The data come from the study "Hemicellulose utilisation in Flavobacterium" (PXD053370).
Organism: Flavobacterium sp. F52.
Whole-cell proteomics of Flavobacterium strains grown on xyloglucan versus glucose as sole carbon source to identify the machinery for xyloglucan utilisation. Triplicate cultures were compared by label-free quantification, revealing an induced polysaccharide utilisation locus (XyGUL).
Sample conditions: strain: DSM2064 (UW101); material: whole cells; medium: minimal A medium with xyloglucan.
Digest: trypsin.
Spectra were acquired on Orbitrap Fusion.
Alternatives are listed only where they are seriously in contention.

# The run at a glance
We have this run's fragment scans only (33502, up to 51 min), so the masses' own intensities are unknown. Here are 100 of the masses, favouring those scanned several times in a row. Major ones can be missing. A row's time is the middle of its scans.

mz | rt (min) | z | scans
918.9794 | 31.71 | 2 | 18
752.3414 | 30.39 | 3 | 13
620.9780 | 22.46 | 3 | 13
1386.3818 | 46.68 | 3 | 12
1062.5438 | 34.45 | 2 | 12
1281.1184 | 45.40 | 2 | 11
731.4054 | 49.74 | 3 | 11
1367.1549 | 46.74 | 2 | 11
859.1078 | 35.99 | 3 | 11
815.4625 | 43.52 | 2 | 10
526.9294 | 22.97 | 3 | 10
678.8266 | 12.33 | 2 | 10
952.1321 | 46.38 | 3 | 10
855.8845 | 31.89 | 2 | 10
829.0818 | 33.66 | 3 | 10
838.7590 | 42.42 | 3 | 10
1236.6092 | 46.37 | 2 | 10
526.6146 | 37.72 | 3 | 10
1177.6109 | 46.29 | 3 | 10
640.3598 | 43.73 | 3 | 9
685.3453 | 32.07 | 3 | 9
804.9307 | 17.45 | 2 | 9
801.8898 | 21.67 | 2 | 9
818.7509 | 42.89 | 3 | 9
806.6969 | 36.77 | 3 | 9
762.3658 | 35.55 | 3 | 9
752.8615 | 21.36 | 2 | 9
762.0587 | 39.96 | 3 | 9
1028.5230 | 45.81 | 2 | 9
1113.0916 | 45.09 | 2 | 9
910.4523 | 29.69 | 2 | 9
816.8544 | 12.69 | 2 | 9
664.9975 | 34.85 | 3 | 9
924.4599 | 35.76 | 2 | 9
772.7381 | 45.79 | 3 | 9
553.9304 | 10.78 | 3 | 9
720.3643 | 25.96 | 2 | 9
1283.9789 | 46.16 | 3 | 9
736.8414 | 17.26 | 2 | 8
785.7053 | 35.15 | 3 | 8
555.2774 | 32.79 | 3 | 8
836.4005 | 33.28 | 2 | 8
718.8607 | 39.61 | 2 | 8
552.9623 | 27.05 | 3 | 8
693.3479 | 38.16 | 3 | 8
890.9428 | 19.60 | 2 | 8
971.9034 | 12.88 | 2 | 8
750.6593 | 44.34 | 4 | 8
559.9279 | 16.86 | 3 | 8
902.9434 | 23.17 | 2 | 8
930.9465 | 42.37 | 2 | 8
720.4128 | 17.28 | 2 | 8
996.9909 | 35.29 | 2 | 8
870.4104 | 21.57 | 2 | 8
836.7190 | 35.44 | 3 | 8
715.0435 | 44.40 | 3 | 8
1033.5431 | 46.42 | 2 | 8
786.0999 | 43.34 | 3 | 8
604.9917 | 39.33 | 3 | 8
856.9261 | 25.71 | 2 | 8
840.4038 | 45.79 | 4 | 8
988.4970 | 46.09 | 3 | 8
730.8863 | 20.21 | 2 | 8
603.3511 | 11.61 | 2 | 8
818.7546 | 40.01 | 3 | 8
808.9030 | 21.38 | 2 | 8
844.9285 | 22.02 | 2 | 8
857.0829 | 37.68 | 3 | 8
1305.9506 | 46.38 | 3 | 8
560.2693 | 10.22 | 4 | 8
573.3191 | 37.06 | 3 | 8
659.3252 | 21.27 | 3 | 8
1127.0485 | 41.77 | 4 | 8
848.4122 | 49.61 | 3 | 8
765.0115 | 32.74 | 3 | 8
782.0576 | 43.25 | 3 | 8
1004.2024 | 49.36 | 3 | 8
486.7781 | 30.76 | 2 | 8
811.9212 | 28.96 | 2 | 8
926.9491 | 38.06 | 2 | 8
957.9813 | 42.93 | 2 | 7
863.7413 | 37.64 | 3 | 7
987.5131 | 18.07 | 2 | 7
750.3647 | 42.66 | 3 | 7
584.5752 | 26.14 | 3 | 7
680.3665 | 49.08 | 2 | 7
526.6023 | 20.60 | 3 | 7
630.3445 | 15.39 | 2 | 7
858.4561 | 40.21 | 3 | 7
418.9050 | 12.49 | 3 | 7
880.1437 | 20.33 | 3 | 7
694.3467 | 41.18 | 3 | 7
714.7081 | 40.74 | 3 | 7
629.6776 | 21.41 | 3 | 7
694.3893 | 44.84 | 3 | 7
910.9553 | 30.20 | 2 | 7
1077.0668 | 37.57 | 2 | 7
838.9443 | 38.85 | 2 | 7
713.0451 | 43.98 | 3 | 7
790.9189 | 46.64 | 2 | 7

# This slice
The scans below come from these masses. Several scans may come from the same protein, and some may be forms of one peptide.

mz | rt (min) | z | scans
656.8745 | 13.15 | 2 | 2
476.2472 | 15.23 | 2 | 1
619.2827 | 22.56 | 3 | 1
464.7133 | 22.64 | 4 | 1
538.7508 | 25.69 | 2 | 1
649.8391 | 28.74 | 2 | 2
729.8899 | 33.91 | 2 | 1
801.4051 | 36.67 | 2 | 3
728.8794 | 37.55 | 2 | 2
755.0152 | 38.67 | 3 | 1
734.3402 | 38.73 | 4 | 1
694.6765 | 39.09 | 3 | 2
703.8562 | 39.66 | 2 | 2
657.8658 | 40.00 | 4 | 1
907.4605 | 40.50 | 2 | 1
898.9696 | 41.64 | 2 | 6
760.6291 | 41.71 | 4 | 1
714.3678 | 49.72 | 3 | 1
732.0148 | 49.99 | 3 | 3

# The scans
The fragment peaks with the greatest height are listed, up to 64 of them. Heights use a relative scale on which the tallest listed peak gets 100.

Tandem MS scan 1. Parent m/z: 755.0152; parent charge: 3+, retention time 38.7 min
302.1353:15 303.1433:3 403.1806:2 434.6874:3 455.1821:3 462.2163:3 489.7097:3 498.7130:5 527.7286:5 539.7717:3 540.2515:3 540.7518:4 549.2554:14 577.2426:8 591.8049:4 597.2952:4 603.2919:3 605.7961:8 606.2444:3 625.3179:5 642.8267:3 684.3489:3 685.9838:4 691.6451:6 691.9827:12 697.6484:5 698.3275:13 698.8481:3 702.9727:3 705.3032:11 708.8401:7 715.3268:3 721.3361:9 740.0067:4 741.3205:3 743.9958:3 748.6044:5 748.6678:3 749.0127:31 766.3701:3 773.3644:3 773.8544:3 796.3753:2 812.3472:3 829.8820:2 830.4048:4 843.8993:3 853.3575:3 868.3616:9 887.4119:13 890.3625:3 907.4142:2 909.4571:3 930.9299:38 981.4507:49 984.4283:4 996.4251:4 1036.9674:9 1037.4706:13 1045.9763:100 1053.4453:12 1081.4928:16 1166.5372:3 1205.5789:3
Fragment assignments: y(4) at 462.22, y(5) +D at 577.24, y(6) +Q at 705.30, y(7) +Y at 868.36, y(7)++ at 434.69, y(8) +Q at 996.43, y(8)++ at 498.71, y(9) +G at 1053.45, y(10) +L at 1166.54, y(12)++ +HL at 708.84, y(13)++ +E at 773.36, y(15)++ +DL at 887.41, y(16)++ +S at 930.93, y(17)++ +T at 981.45, y(18)++ +E at 1045.98, y(18)+++ at 697.65, y(19)++ +A at 1081.49, y(19)+++ at 721.34, b(3) +TAE at 302.14, b(4) +T at 403.18, b(9) at 984.43, b(10)++ +L at 549.26, b(11)++ +L at 605.80, b(13)++ +GQ at 698.33, b(15)++ +YQ at 843.90, y(8)-H2O++ at 489.71, y(18)-H2O++ at 1036.97, y(18)-NH3++ at 1037.47, b(10)-H2O++ at 540.25, p-H2O+++ at 749.01
Proposed sequence: TAETSDLEHLLGQYQDDEAK 0.99
From: Amino acid permease (NU08_4534, A0A444VS57, Flavobacterium anhuiense)

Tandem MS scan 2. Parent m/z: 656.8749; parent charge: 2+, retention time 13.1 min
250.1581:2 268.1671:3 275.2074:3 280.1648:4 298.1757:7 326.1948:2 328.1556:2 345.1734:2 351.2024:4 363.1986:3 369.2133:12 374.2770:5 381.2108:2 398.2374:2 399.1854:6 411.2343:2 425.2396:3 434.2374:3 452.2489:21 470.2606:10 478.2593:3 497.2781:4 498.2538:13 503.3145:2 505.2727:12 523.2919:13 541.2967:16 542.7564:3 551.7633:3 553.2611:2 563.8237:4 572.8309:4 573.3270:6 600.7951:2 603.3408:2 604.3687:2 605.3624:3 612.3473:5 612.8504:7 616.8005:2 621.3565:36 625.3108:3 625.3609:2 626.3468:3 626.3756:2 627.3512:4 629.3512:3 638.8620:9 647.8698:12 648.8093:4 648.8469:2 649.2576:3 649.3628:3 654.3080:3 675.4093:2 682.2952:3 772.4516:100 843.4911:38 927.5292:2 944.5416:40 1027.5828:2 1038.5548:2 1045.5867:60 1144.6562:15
Fragment assignments: y(2) +KK at 275.21, y(3) +V at 374.28, y(4) +E at 503.31, y(5) +T at 604.37, y(6) +A at 675.41, y(7) +P at 772.45, y(8) +A at 843.49, y(9) +T at 944.54, y(10) +T at 1045.59, y(10)++ at 523.29, y(11) +V at 1144.66, y(11)++ at 572.83, y(12)++ +P at 621.36, b(3) +APV at 268.17, b(4) +T at 369.21, b(5) +T at 470.26, b(6) +A at 541.30, b(11) at 1038.55, y(10)-H2O at 1027.58, y(11)-H2O++ at 563.82, y(12)-H2O++ at 612.35, y(12)-NH3++ at 612.85, b(3)-H2O at 250.16, b(4)-H2O at 351.20, b(5)-H2O at 452.25, p-H2O++ at 647.87, int PVT-H2O at 280.16, int PVT at 298.18, int PATE at 399.19, int PATEV at 498.25, int PATEVK at 626.35
Proposed sequence: APVTTAPATEVKK 0.99

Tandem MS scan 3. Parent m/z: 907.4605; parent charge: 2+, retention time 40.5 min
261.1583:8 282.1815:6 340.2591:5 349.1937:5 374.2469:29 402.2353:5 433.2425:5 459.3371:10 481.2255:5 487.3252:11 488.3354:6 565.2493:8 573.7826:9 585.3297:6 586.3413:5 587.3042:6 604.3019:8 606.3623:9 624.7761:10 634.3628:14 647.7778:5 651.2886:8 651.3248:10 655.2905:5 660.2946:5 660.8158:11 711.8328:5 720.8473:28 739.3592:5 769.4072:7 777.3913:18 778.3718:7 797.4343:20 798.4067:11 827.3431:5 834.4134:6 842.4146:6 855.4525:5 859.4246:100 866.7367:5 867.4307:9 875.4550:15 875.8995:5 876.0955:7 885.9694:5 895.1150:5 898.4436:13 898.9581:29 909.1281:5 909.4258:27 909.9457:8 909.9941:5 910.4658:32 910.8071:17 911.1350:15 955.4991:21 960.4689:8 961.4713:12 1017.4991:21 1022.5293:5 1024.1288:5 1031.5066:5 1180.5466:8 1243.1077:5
Fragment assignments: y(6) at 604.30, y(9) +PGT at 859.42, y(10) +T at 960.47, y(11) +G at 1017.50, y(12) +Y at 1180.55, y(14)++ +LM[Oxidation] at 720.85, y(15)++ +L at 777.39, b(2) +FL at 261.16, b(3) +L at 374.25, b(4) +L at 487.33, b(5) +M[Oxidation] at 634.36, b(6) +Y at 797.43, b(8) +GT at 955.50, y(9)-NH3 at 842.41, y(13)-H2O++ at 655.29, y(14)-H2O++ at 711.83, p-H2O++ at 898.44, p-NH3++ at 898.96, int LLL at 340.26
Proposed sequence: FLLLM[Oxidation]YGTPGTN[Deamidated]SGAVR 0.85; alternatively another sequence or form 0.15

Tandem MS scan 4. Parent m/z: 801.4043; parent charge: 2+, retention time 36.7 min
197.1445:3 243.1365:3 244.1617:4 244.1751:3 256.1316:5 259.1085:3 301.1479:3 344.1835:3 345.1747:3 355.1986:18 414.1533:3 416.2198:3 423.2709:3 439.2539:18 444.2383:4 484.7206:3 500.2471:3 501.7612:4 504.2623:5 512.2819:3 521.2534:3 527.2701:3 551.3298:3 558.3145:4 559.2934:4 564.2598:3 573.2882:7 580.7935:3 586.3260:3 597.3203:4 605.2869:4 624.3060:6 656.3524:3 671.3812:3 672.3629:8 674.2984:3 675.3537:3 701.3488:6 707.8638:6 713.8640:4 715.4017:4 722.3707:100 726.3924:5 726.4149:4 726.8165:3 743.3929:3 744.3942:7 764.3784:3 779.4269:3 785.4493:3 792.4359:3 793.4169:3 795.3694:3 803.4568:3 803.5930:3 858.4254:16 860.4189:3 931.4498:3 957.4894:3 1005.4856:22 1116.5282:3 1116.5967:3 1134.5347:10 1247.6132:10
Fragment assignments: y(2) +PK at 244.16, y(4) +EA at 444.24, y(5) +E at 573.29, y(6) +V at 672.36, y(7) +A at 743.39, y(8) +D at 858.43, y(9) +F at 1005.49, y(10) +E at 1134.53, y(11) +L at 1247.61, y(11)++ at 624.31, y(13)++ +PV at 722.37, b(3) +SAP at 256.13, b(4) +V at 355.20, b(6) +LE at 597.32, b(7) +F at 744.39, y(10)-H2O at 1116.53, y(13)-NH3++ at 713.86, b(7)-H2O at 726.39, int PVLE at 439.25, int PVLEF at 586.33, int PVLEFD at 701.35
Proposed sequence: SAPVLEFDAVEEAPK 0.99

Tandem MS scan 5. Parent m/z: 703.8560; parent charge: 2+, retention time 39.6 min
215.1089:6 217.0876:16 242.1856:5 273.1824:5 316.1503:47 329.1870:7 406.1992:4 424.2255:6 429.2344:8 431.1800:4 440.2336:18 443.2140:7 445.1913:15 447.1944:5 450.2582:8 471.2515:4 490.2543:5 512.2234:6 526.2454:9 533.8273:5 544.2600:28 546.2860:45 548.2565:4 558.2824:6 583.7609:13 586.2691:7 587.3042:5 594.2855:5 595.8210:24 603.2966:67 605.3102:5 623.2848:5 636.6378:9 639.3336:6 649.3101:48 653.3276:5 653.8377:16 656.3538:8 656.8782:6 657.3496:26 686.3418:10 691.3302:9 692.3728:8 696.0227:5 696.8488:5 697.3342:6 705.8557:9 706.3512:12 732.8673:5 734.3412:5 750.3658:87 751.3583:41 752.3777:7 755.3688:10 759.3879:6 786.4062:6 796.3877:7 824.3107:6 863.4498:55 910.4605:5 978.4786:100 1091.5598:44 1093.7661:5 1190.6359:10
Fragment assignments: y(3) +QHR at 440.23, y(4) +Y at 603.30, y(5) +F at 750.37, y(6) +L at 863.45, y(7) +D at 978.48, y(8) +I at 1091.56, y(8)++ at 546.29, y(9) +V at 1190.64, y(9)++ at 595.82, y(10)++ +D at 653.33, b(3) +TDV at 316.15, b(4) +I at 429.23, b(5) +D at 544.26, b(6) +L at 657.35, y(4)-NH3 at 586.27, y(9)-NH3++ at 587.30, b(5)-H2O at 526.25, b(6)-H2O at 639.33, b(7)-H2O at 786.41, int LFY at 424.23, int DVID at 443.21
Proposed sequence: TDVIDLFYQHR 0.99

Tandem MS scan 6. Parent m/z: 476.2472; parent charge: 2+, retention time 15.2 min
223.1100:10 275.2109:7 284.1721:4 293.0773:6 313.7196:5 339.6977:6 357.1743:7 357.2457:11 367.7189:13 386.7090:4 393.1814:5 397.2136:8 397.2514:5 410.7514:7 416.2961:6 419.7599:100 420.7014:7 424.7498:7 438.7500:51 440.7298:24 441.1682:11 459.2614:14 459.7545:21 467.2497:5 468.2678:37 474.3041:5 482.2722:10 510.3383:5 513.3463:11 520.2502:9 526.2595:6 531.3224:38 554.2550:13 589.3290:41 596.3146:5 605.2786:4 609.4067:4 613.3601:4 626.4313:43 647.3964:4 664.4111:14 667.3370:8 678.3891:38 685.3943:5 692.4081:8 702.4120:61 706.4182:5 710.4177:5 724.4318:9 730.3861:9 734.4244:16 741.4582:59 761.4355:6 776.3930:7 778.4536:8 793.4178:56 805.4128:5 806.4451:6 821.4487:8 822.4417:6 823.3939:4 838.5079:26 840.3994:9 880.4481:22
Fragment assignments: y(3) +IKR at 416.30, y(4) +D at 531.32, y(5) +F at 678.39, y(5)++ at 339.70, y(6) +D at 793.42, y(6)++ at 397.21, y(7) +S at 880.45, y(7)++ at 440.73, y(6)-NH3 at 776.39
Proposed sequence: ASDFDIKR 0.99

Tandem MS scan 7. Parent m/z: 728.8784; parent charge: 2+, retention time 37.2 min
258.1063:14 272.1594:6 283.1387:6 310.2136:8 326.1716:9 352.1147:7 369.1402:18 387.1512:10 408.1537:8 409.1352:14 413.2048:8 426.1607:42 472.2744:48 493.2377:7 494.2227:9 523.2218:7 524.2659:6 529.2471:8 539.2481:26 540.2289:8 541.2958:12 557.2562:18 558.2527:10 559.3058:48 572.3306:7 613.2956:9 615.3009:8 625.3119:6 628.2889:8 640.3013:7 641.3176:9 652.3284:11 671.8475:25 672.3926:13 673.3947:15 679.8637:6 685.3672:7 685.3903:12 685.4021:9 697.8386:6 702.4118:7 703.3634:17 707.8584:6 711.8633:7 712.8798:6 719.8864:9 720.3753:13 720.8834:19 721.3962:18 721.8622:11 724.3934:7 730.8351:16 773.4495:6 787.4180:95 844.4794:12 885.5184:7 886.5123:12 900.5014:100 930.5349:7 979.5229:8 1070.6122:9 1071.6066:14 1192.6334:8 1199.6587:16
Fragment assignments: y(4) at 472.27, y(5) +S at 559.31, y(6) +I at 672.39, y(7) +D at 787.42, y(8) +I at 900.50, y(10) +GL at 1070.61, y(11) +E at 1199.66, b(2) +EQ at 258.11, b(3) +E at 387.15, b(5) +GL at 557.26, y(5)-H2O at 541.30, b(3)-H2O at 369.14, b(4)-H2O at 426.16, b(5)-H2O at 539.25, b(5)-NH3 at 540.23, b(6)-H2O at 652.33, p-NH3++ at 720.38, int PLD at 326.17, int DISP at 413.20, p-NH3++ iso1 at 720.88
Proposed sequence: EQEGLIDISPLDK 0.99

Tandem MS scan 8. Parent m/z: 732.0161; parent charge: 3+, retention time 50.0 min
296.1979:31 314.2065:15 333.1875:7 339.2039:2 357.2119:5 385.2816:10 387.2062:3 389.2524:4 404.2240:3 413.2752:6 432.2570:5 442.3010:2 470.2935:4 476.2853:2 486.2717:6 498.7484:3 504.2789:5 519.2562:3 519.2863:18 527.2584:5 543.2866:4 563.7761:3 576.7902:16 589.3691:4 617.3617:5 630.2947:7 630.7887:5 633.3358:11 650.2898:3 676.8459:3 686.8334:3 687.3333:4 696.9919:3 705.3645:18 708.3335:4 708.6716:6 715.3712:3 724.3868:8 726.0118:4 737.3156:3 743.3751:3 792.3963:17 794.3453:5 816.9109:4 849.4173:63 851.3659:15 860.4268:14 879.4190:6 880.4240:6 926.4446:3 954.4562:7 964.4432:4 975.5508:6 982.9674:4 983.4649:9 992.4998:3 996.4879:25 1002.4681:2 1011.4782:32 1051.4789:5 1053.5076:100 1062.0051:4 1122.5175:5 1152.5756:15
Fragment assignments: y(3) +ASR at 333.19, y(4) +A at 404.22, y(5) +D at 519.26, y(6) +M at 650.29, y(8) +GS at 794.35, y(9) +G at 851.37, y(10) +I at 964.44, y(11) +S at 1051.48, y(12) +A at 1122.52, y(13)++ +H at 630.29, y(14)++ +L at 686.83, y(15)++ +I at 743.38, y(16)++ +F at 816.91, y(17)++ +S at 860.43, y(19)++ +GM at 954.46, y(20)++ +G at 982.97, y(21)++ +G at 1011.48, y(22)++ +T at 1062.01, y(22)+++ at 708.33, y(21)-H2O++ at 1002.47, p-H2O+++ at 726.01, y(14)++ iso1 at 687.33, y(22)+++ iso1 at 708.67, y(20)++ iso1 at 983.46
Proposed sequence: ATGGGMSFILHASIGGSMDAASR 0.99
From: RagB/SusD domain protein (NU08_1008, A0A444W3H3, Flavobacterium anhuiense)

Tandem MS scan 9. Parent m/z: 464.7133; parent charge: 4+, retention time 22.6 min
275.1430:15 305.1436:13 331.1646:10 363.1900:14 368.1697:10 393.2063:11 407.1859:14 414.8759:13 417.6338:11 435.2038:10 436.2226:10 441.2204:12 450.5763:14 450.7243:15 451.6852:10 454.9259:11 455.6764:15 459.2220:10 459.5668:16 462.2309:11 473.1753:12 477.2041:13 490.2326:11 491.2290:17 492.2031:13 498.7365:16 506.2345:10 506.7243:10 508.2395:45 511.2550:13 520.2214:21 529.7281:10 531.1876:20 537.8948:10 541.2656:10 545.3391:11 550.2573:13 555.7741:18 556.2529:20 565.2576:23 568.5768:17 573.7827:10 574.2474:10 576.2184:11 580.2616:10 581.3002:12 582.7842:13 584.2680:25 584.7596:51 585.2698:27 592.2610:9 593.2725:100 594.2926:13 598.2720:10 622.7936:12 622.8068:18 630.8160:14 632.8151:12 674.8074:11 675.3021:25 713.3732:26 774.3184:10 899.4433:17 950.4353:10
Fragment assignments: y(5) at 713.37, y(6) +W at 899.44, y(9)++ +GND at 593.27, y(10)++ +Y at 674.81, b(3) +TKY at 393.21, b(4) +D at 508.24, y(6)-H2O++ at 441.22, y(7)-H2O++ at 498.74, y(8)-NH3++ at 556.25, y(9)-H2O++ at 584.27, y(9)-NH3++ at 584.76, b(4)-H2O at 490.23, int GNDW at 473.18
Proposed sequence: TKYDYGNDWDKWHK 0.90

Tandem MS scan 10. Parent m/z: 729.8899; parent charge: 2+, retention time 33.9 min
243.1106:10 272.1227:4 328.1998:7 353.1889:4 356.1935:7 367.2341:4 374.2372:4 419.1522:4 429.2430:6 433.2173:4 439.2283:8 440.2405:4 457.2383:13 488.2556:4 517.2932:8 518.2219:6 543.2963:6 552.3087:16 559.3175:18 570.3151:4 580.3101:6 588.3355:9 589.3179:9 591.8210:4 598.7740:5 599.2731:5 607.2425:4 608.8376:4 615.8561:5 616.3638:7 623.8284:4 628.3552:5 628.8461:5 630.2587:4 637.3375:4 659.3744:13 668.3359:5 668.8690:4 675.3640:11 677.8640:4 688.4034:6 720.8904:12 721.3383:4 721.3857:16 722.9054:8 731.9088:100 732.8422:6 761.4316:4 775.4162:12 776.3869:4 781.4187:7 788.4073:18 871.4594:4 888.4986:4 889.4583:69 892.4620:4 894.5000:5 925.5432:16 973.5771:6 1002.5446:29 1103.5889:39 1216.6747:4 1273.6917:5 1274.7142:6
Fragment assignments: y(5) at 517.29, y(6) +A at 588.34, y(7) +A at 659.37, y(8) +E at 788.41, y(9) +T at 889.46, y(10) +I at 1002.54, y(11) +T at 1103.59, y(11)++ at 552.31, y(12) +L at 1216.67, y(12)++ at 608.84, y(13) +G at 1273.69, b(3) +NAG at 243.11, b(4) +L at 356.19, b(5) +T at 457.24, b(6) +I at 570.32, b(9) +TEA at 871.46, y(11)-H2O++ at 543.30, y(13)-H2O++ at 628.36, y(13)-NH3++ at 628.85, b(5)-H2O at 439.23, a(5) at 429.24, p-H2O++ at 720.89, p-NH3++ at 721.39, int EAA at 272.12
Proposed sequence: NAGLTITEAALEGAK 0.99

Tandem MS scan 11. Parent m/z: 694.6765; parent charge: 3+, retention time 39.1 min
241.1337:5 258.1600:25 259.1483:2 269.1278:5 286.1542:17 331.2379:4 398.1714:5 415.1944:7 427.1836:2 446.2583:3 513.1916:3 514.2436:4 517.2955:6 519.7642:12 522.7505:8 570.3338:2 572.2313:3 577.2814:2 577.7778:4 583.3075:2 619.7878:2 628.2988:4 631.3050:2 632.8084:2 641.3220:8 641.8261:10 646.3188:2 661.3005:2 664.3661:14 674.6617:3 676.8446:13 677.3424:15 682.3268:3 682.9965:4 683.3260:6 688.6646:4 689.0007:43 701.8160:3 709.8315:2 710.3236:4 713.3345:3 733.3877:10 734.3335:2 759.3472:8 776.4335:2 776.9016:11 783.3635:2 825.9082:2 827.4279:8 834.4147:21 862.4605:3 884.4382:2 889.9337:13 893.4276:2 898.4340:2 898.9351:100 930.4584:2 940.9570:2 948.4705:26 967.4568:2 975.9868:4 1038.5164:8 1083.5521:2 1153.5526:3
Fragment assignments: y(4) at 446.26, y(5) +A at 517.30, y(5)++ at 259.15, y(6) +F at 664.37, y(7) +Y at 827.43, y(9) +PN at 1038.52, y(9)++ at 519.76, y(10) +D at 1153.55, y(10)++ at 577.28, y(11)++ +K at 641.32, y(12)++ +A at 676.84, y(13)++ +L at 733.39, y(14)++ +S at 776.90, y(15)++ +D at 834.41, y(16)++ +E at 898.94, y(17)++ +V at 948.47, b(2) +WV at 286.15, b(3) +E at 415.19, b(9)++ at 522.75, b(11)++ +PN at 628.30, b(12)++ +Y at 709.83, b(13)++ +F at 783.36, y(11)-NH3++ at 632.81, y(15)-NH3++ at 825.91, y(16)-H2O++ at 889.93, b(9)-NH3++ at 514.24, b(11)-NH3++ at 619.79, a(2) at 258.16, p-H2O+++ at 688.66, p-NH3+++ at 689.00, y(11)++ iso1 at 641.83, y(12)++ iso1 at 677.34
Proposed sequence: WVEDSLAKDPNYFADLAK 0.99

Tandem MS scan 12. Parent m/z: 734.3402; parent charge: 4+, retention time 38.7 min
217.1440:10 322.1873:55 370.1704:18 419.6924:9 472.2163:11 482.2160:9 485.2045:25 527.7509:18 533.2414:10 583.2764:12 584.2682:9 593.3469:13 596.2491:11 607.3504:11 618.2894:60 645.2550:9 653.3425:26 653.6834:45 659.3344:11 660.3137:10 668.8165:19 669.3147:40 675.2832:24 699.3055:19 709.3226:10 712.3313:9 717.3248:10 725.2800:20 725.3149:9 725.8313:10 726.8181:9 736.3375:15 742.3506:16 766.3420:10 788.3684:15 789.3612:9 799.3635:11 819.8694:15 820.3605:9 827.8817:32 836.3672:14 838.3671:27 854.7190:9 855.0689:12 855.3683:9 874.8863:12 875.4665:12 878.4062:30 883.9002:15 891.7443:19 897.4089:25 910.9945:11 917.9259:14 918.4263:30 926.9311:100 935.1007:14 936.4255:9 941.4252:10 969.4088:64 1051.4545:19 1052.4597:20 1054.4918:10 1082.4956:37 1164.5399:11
Fragment assignments: y(2) +FR at 322.19, y(5) +DFD at 699.31, y(6) +H at 836.37, y(8) +TN at 1051.45, y(9) +L at 1164.54, y(10)++ +A at 618.29, y(11)++ +T at 668.82, y(12)++ +F at 742.35, y(13)++ +N at 799.36, y(13)+++ at 533.24, y(14)++ +G at 827.88, y(15)++ +T at 878.41, y(16)++ +P at 926.93, y(23)+++ at 897.41, y(24)+++ +L at 935.10, b(7) at 855.37, b(8) +N at 969.41, b(8)++ at 485.20, b(9) +I at 1082.50, b(12)++ +PTG at 669.31, y(16)-H2O++ at 917.93, y(16)-NH3++ at 918.43, b(12)-H2O++ at 660.31, b(13)-H2O++ at 717.32, a(9) at 1054.49, int PTGN at 370.17, y(8) iso1 at 1052.46
Proposed sequence: MLETNHENIPTGNFTALTNHDFDFR 0.99

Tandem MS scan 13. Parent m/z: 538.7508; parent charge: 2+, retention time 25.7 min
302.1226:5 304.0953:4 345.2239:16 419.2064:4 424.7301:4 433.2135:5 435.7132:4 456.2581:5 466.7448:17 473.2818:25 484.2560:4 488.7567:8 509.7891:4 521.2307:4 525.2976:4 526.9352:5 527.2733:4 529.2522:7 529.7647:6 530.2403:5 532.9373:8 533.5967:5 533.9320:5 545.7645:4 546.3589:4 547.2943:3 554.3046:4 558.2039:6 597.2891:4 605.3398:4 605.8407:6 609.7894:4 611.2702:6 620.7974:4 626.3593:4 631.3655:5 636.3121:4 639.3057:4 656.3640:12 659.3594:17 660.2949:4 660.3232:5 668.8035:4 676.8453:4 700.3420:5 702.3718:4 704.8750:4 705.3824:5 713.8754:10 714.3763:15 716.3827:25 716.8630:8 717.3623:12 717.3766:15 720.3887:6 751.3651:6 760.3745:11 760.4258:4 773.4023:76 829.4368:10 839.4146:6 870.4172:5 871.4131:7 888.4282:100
Fragment assignments: y(3) +GIR at 345.22, y(4) +Q at 473.28, y(5) +W at 659.36, y(6) +G at 716.38, y(7) +G at 773.40, y(8) +D at 888.43, b(3) +GMD at 304.10, y(4)-NH3 at 456.26, y(8)-H2O at 870.42, y(8)-H2O++ at 435.71, p-NH3++ at 530.24
Proposed sequence: GMDGGWQGIR 0.99
From: RagB/SusD domain protein (NU08_1008, A0A444W3H3, Flavobacterium anhuiense)

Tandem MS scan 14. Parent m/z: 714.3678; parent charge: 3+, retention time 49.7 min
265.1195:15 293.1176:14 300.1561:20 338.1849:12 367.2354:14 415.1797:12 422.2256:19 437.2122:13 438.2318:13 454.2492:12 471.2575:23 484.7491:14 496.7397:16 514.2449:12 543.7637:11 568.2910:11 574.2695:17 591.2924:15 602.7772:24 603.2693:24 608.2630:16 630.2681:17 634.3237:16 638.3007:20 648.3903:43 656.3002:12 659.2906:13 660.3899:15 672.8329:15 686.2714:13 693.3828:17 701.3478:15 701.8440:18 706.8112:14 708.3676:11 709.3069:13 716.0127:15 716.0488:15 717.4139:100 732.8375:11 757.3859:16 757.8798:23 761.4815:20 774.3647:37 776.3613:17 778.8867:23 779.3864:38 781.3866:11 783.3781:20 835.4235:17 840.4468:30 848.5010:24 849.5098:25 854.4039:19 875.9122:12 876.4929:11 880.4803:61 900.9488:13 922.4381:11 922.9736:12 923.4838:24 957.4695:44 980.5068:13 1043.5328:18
Fragment assignments: none
Proposed sequence: no peptide assigned
A peptide near this m/z would explain some peaks: GNVVTNPGDLMYYGIDATIK [z=3] - b(5) at 471.26, y(6) at 660.39, y(7) at 717.41, b(9) at 854.40, y(8) at 880.48

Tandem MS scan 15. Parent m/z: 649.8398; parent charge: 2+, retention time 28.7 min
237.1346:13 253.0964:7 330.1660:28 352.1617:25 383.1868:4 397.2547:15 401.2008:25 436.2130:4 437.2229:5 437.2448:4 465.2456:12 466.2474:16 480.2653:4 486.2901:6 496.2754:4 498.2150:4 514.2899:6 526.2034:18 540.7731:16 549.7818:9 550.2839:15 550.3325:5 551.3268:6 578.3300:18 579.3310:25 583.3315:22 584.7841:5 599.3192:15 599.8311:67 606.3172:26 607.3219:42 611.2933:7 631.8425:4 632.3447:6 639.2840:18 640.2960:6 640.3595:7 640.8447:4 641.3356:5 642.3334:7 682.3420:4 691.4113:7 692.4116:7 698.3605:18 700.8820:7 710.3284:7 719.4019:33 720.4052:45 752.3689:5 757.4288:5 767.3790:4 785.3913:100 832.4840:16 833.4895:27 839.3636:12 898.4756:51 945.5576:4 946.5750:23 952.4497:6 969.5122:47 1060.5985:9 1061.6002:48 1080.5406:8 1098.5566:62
Fragment assignments: y(3) +HIK at 397.25, y(4) +W at 583.33, y(5) +D at 698.36, y(6) +S at 785.39, y(7) +I at 898.48, y(8) +A at 969.51, y(9) +E at 1098.56, y(9)++ at 549.78, y(10)++ +V at 599.32, b(3) +TVE at 330.17, b(4) +A at 401.20, b(5) +I at 514.29, y(6)-H2O at 767.38, y(9)-H2O at 1080.54, y(9)-H2O++ at 540.77, b(5)-H2O at 496.28, a(5) at 486.29, int SDWH at 526.20
Proposed sequence: TVEAISDWHIK 0.99
Further peaks fit a co-eluting peptide: VHDLLIGISSSR [z=2] - b(2) at 237.13, b(3) at 352.16, y(4) at 436.21, b(4) at 465.25, b(5) at 578.33, y(6) at 606.32, b(6) at 691.41, y(7) at 719.40, y(8) at 832.48, y(10) at 1060.60

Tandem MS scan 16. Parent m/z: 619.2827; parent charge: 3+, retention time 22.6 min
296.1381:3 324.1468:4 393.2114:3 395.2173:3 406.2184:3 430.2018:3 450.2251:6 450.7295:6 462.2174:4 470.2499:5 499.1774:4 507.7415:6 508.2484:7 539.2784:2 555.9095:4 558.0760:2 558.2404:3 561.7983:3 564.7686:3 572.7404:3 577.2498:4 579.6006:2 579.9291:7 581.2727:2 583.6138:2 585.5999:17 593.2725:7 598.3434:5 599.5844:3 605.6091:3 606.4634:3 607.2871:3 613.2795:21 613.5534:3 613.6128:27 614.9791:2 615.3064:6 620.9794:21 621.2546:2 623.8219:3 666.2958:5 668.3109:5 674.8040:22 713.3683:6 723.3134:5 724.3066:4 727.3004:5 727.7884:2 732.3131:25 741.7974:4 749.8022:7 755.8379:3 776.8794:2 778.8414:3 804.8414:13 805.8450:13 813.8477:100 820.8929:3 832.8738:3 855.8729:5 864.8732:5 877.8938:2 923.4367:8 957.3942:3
Same neutral mass as scan 9, in a different charge state and at about the same time. Shared peaks include scan 9's b(3), y(5), y(9)++ and y(10)++.
Fragment assignments: y(3) +WHK at 470.25, y(4) +K at 598.34, y(5) +D at 713.37, y(6)++ +W at 450.23, y(7)++ +D at 507.74, y(8)++ +N at 564.77, y(9)++ +G at 593.27, y(10)++ +Y at 674.80, y(11)++ +D at 732.31, y(12)++ +Y at 813.85, y(13)++ +K at 877.89, y(13)+++ at 585.60, b(3) +TKY at 393.21, b(8) at 957.39, y(10)-NH3++ at 666.30, y(11)-H2O++ at 723.31, y(12)-H2O++ at 804.84, p-H2O+++ at 613.28, p-NH3+++ at 613.61, int WH at 324.15, int YDYG at 499.18, y(6)++ iso1 at 450.73
Proposed sequence: TKYDYGNDWDKWHK 0.99

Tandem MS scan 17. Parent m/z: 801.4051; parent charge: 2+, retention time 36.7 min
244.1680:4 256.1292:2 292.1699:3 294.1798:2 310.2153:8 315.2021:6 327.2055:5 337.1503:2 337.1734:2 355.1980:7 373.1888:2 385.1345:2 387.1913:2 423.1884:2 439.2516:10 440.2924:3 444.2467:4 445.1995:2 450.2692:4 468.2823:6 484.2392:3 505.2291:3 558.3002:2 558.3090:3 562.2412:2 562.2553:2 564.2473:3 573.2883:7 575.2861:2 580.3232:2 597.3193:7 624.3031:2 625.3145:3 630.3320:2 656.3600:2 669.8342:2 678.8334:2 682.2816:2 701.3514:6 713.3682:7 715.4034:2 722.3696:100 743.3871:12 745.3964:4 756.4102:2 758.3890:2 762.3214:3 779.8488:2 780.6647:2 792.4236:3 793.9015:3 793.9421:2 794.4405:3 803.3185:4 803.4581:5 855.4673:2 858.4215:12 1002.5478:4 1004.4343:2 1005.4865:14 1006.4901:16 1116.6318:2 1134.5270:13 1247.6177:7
The same precursor as scan 4 and at about the same time. The peaks in common include scan 4's y(5), y(7), y(8), y(9), y(10), y(11), y(11)++ and y(13)++.
Fragment assignments: y(2) +PK at 244.17, y(3) +A at 315.20, y(4) +E at 444.25, y(5) +E at 573.29, y(7) +AV at 743.39, y(8) +D at 858.42, y(9) +F at 1005.49, y(10) +E at 1134.53, y(11) +L at 1247.62, y(11)++ at 624.30, y(13)++ +PV at 722.37, b(3) +SAP at 256.13, b(4) +V at 355.20, b(5) +L at 468.28, b(6) +E at 597.32, y(13)-H2O++ at 713.37, b(5)-H2O at 450.27, a(4) at 327.21, int PVL at 310.22, int PVLE at 439.25, int LEFD at 505.23, int PVLEFD at 701.35, y(9) iso1 at 1006.49
Proposed sequence: SAPVLEFDAVEEAPK 0.99

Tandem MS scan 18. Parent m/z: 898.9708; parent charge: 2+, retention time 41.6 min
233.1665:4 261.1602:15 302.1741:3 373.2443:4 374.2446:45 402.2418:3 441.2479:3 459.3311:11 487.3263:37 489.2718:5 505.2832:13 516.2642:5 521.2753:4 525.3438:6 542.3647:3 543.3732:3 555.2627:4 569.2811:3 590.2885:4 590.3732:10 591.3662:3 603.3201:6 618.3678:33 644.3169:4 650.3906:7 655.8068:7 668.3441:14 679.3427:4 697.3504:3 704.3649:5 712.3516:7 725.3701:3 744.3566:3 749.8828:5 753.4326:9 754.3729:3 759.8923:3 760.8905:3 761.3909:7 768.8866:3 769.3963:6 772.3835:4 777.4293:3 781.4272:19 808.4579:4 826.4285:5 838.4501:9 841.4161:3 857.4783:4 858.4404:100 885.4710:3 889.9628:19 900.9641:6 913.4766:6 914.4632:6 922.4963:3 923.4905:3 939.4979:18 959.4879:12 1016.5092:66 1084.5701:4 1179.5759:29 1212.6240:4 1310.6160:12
Compared with scan 3, this peptide measures about 16.98 Da lighter. Shared peaks include that scan's b(2), b(3) and b(4). Shifted by that mass, divided by the ion's charge: that scan's y(14)++ to 712.35, y(15)++ to 768.89.
Fragment assignments: y(4) at 402.24, y(5) +S at 489.27, y(6) +N at 603.32, y(7) +T at 704.36, y(8) +G at 761.39, y(9) +P at 858.44, y(10) +T at 959.49, y(11) +G at 1016.51, y(12) +Y at 1179.58, y(12)++ at 590.29, y(13) +M at 1310.62, y(13)++ at 655.81, y(14)++ +L at 712.35, y(15)++ +L at 768.89, b(2) +FL at 261.16, b(3) +L at 374.24, b(4) +L at 487.33, b(5) +M at 618.37, b(6) +Y at 781.43, b(7) +G at 838.45, b(8) +T at 939.50, y(8)-NH3 at 744.36, y(9)-NH3 at 841.42, y(15)-H2O++ at 759.89, a(2) at 233.17, a(4) at 459.33, a(5) at 590.37, a(6) at 753.43, p-H2O++ at 889.96, int LLMY at 521.28
Proposed sequence: FLLLMYGTPGTNSGAVR 0.99
Further peaks fit a co-eluting peptide: TSIVDAGAGIGLNSTFFK [z=2] - y(3) at 441.25, b(5) at 516.26, b(9) at 772.38, b(10) at 885.47, y(8) at 913.48

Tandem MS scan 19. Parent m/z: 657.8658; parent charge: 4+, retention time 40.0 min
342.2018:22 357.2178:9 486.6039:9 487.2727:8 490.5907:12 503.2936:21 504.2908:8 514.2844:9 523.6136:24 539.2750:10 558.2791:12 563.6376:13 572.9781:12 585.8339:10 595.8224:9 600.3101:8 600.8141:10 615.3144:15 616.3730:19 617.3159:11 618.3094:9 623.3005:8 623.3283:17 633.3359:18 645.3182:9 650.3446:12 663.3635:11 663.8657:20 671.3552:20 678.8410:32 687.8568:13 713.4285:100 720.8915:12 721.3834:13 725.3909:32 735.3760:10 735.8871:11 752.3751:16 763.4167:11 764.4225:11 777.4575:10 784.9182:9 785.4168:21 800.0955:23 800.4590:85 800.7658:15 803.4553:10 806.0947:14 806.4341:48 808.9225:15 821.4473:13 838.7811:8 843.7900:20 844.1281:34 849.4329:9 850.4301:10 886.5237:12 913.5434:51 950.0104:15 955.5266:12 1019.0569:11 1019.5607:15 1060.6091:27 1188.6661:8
Fragment assignments: y(4) at 503.29, y(5) +L at 616.37, y(6) +P at 713.43, y(6)++ at 357.22, y(7) +S at 800.46, y(8) +L at 913.54, y(9) +F at 1060.61, y(10) +Q at 1188.67, y(11)++ +H at 663.36, y(18)++ at 1019.06, y(19)+++ +H at 725.39, y(21)+++ +EI at 806.09, y(22)+++ +L at 843.79, b(3) +VLE at 342.20, b(10)++ at 539.28, b(11)++ +L at 595.82, b(13)++ +LH at 720.89, b(14)++ +Q at 784.92, b(14)+++ at 523.61, y(10)-H2O++ at 585.83, y(22)+++ iso1 at 844.13, y(18)++ iso1 at 1019.56
Proposed sequence: VLEIHGAHGYLLHQFLSPLTNIR 0.99

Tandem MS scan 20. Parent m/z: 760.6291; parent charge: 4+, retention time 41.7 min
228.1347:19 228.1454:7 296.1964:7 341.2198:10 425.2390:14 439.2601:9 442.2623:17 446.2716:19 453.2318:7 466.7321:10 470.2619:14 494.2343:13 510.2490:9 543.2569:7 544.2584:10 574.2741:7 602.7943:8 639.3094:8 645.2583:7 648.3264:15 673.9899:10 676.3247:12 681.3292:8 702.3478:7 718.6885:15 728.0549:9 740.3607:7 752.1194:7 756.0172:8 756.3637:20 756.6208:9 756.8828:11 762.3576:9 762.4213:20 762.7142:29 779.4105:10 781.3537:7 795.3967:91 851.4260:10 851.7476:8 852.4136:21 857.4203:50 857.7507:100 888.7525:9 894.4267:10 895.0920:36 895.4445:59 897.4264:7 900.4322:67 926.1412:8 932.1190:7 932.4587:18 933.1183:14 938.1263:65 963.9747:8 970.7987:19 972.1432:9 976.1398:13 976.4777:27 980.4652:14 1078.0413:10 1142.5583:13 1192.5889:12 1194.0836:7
Fragment assignments: y(4) at 446.27, y(6) +SD at 648.33, y(7) +F at 795.40, y(8) +H at 932.46, y(8)++ at 466.73, y(9)++ +S at 510.25, y(11)++ +NA at 602.79, y(12)++ +F at 676.32, y(16)++ at 895.44, y(17)++ +H at 963.97, y(19)+++ +IN at 718.69, y(21)++ +TE at 1192.59, y(22)+++ +W at 857.42, y(23)+++ +E at 900.43, y(24)+++ +L at 938.13, y(25)+++ +N at 976.14, b(2) +IN at 228.13, b(3) +L at 341.22, b(4) +E at 470.26, b(4)-NH3 at 453.23, b(5)-NH3 at 639.31, b(6)-NH3 at 740.36, a(4) at 442.26, p-NH3++++ at 756.36, int EINH at 494.23, int NLEW at 543.26, p-NH3++++ iso1 at 756.62, y(22)+++ iso1 at 857.75, y(25)+++ iso1 at 976.48
Proposed sequence: INLEWTEINHPDILFNASHFSDGTLR 0.99

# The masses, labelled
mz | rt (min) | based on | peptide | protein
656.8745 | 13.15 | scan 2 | APVTTAPATEVKK | -
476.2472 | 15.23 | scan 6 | ASDFDIKR | -
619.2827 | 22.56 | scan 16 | TKYDYGNDWDKWHK | -
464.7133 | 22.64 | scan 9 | TKYDYGNDWDKWHK | -
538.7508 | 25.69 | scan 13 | GMDGGWQGIR | RagB/SusD domain protein (A0A444W3H3)
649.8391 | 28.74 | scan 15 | TVEAISDWHIK | -
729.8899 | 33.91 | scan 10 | NAGLTITEAALEGAK | -
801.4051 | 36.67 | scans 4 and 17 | SAPVLEFDAVEEAPK | -
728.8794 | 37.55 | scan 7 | EQEGLIDISPLDK | -
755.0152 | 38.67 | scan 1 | TAETSDLEHLLGQYQDDEAK | Amino acid permease (A0A444VS57)
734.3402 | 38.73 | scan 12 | MLETNHENIPTGNFTALTNHDFDFR | -
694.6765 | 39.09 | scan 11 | WVEDSLAKDPNYFADLAK | -
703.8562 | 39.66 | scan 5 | TDVIDLFYQHR | -
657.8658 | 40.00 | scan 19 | VLEIHGAHGYLLHQFLSPLTNIR | -
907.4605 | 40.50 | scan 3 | FLLLM[Oxidation]YGTPGTN[Deamidated]SGAVR | -
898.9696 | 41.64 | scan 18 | FLLLMYGTPGTNSGAVR | -
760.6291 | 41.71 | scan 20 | INLEWTEINHPDILFNASHFSDGTLR | -
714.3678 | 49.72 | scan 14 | unknown | -
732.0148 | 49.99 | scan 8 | ATGGGMSFILHASIGGSMDAASR | RagB/SusD domain protein (A0A444W3H3)

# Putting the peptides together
- Scans 8 and 13: 2 peptides of RagB/SusD domain protein (NU08_1008, A0A444W3H3, Flavobacterium anhuiense). These scans cover residues 314-346 of its 535 residues.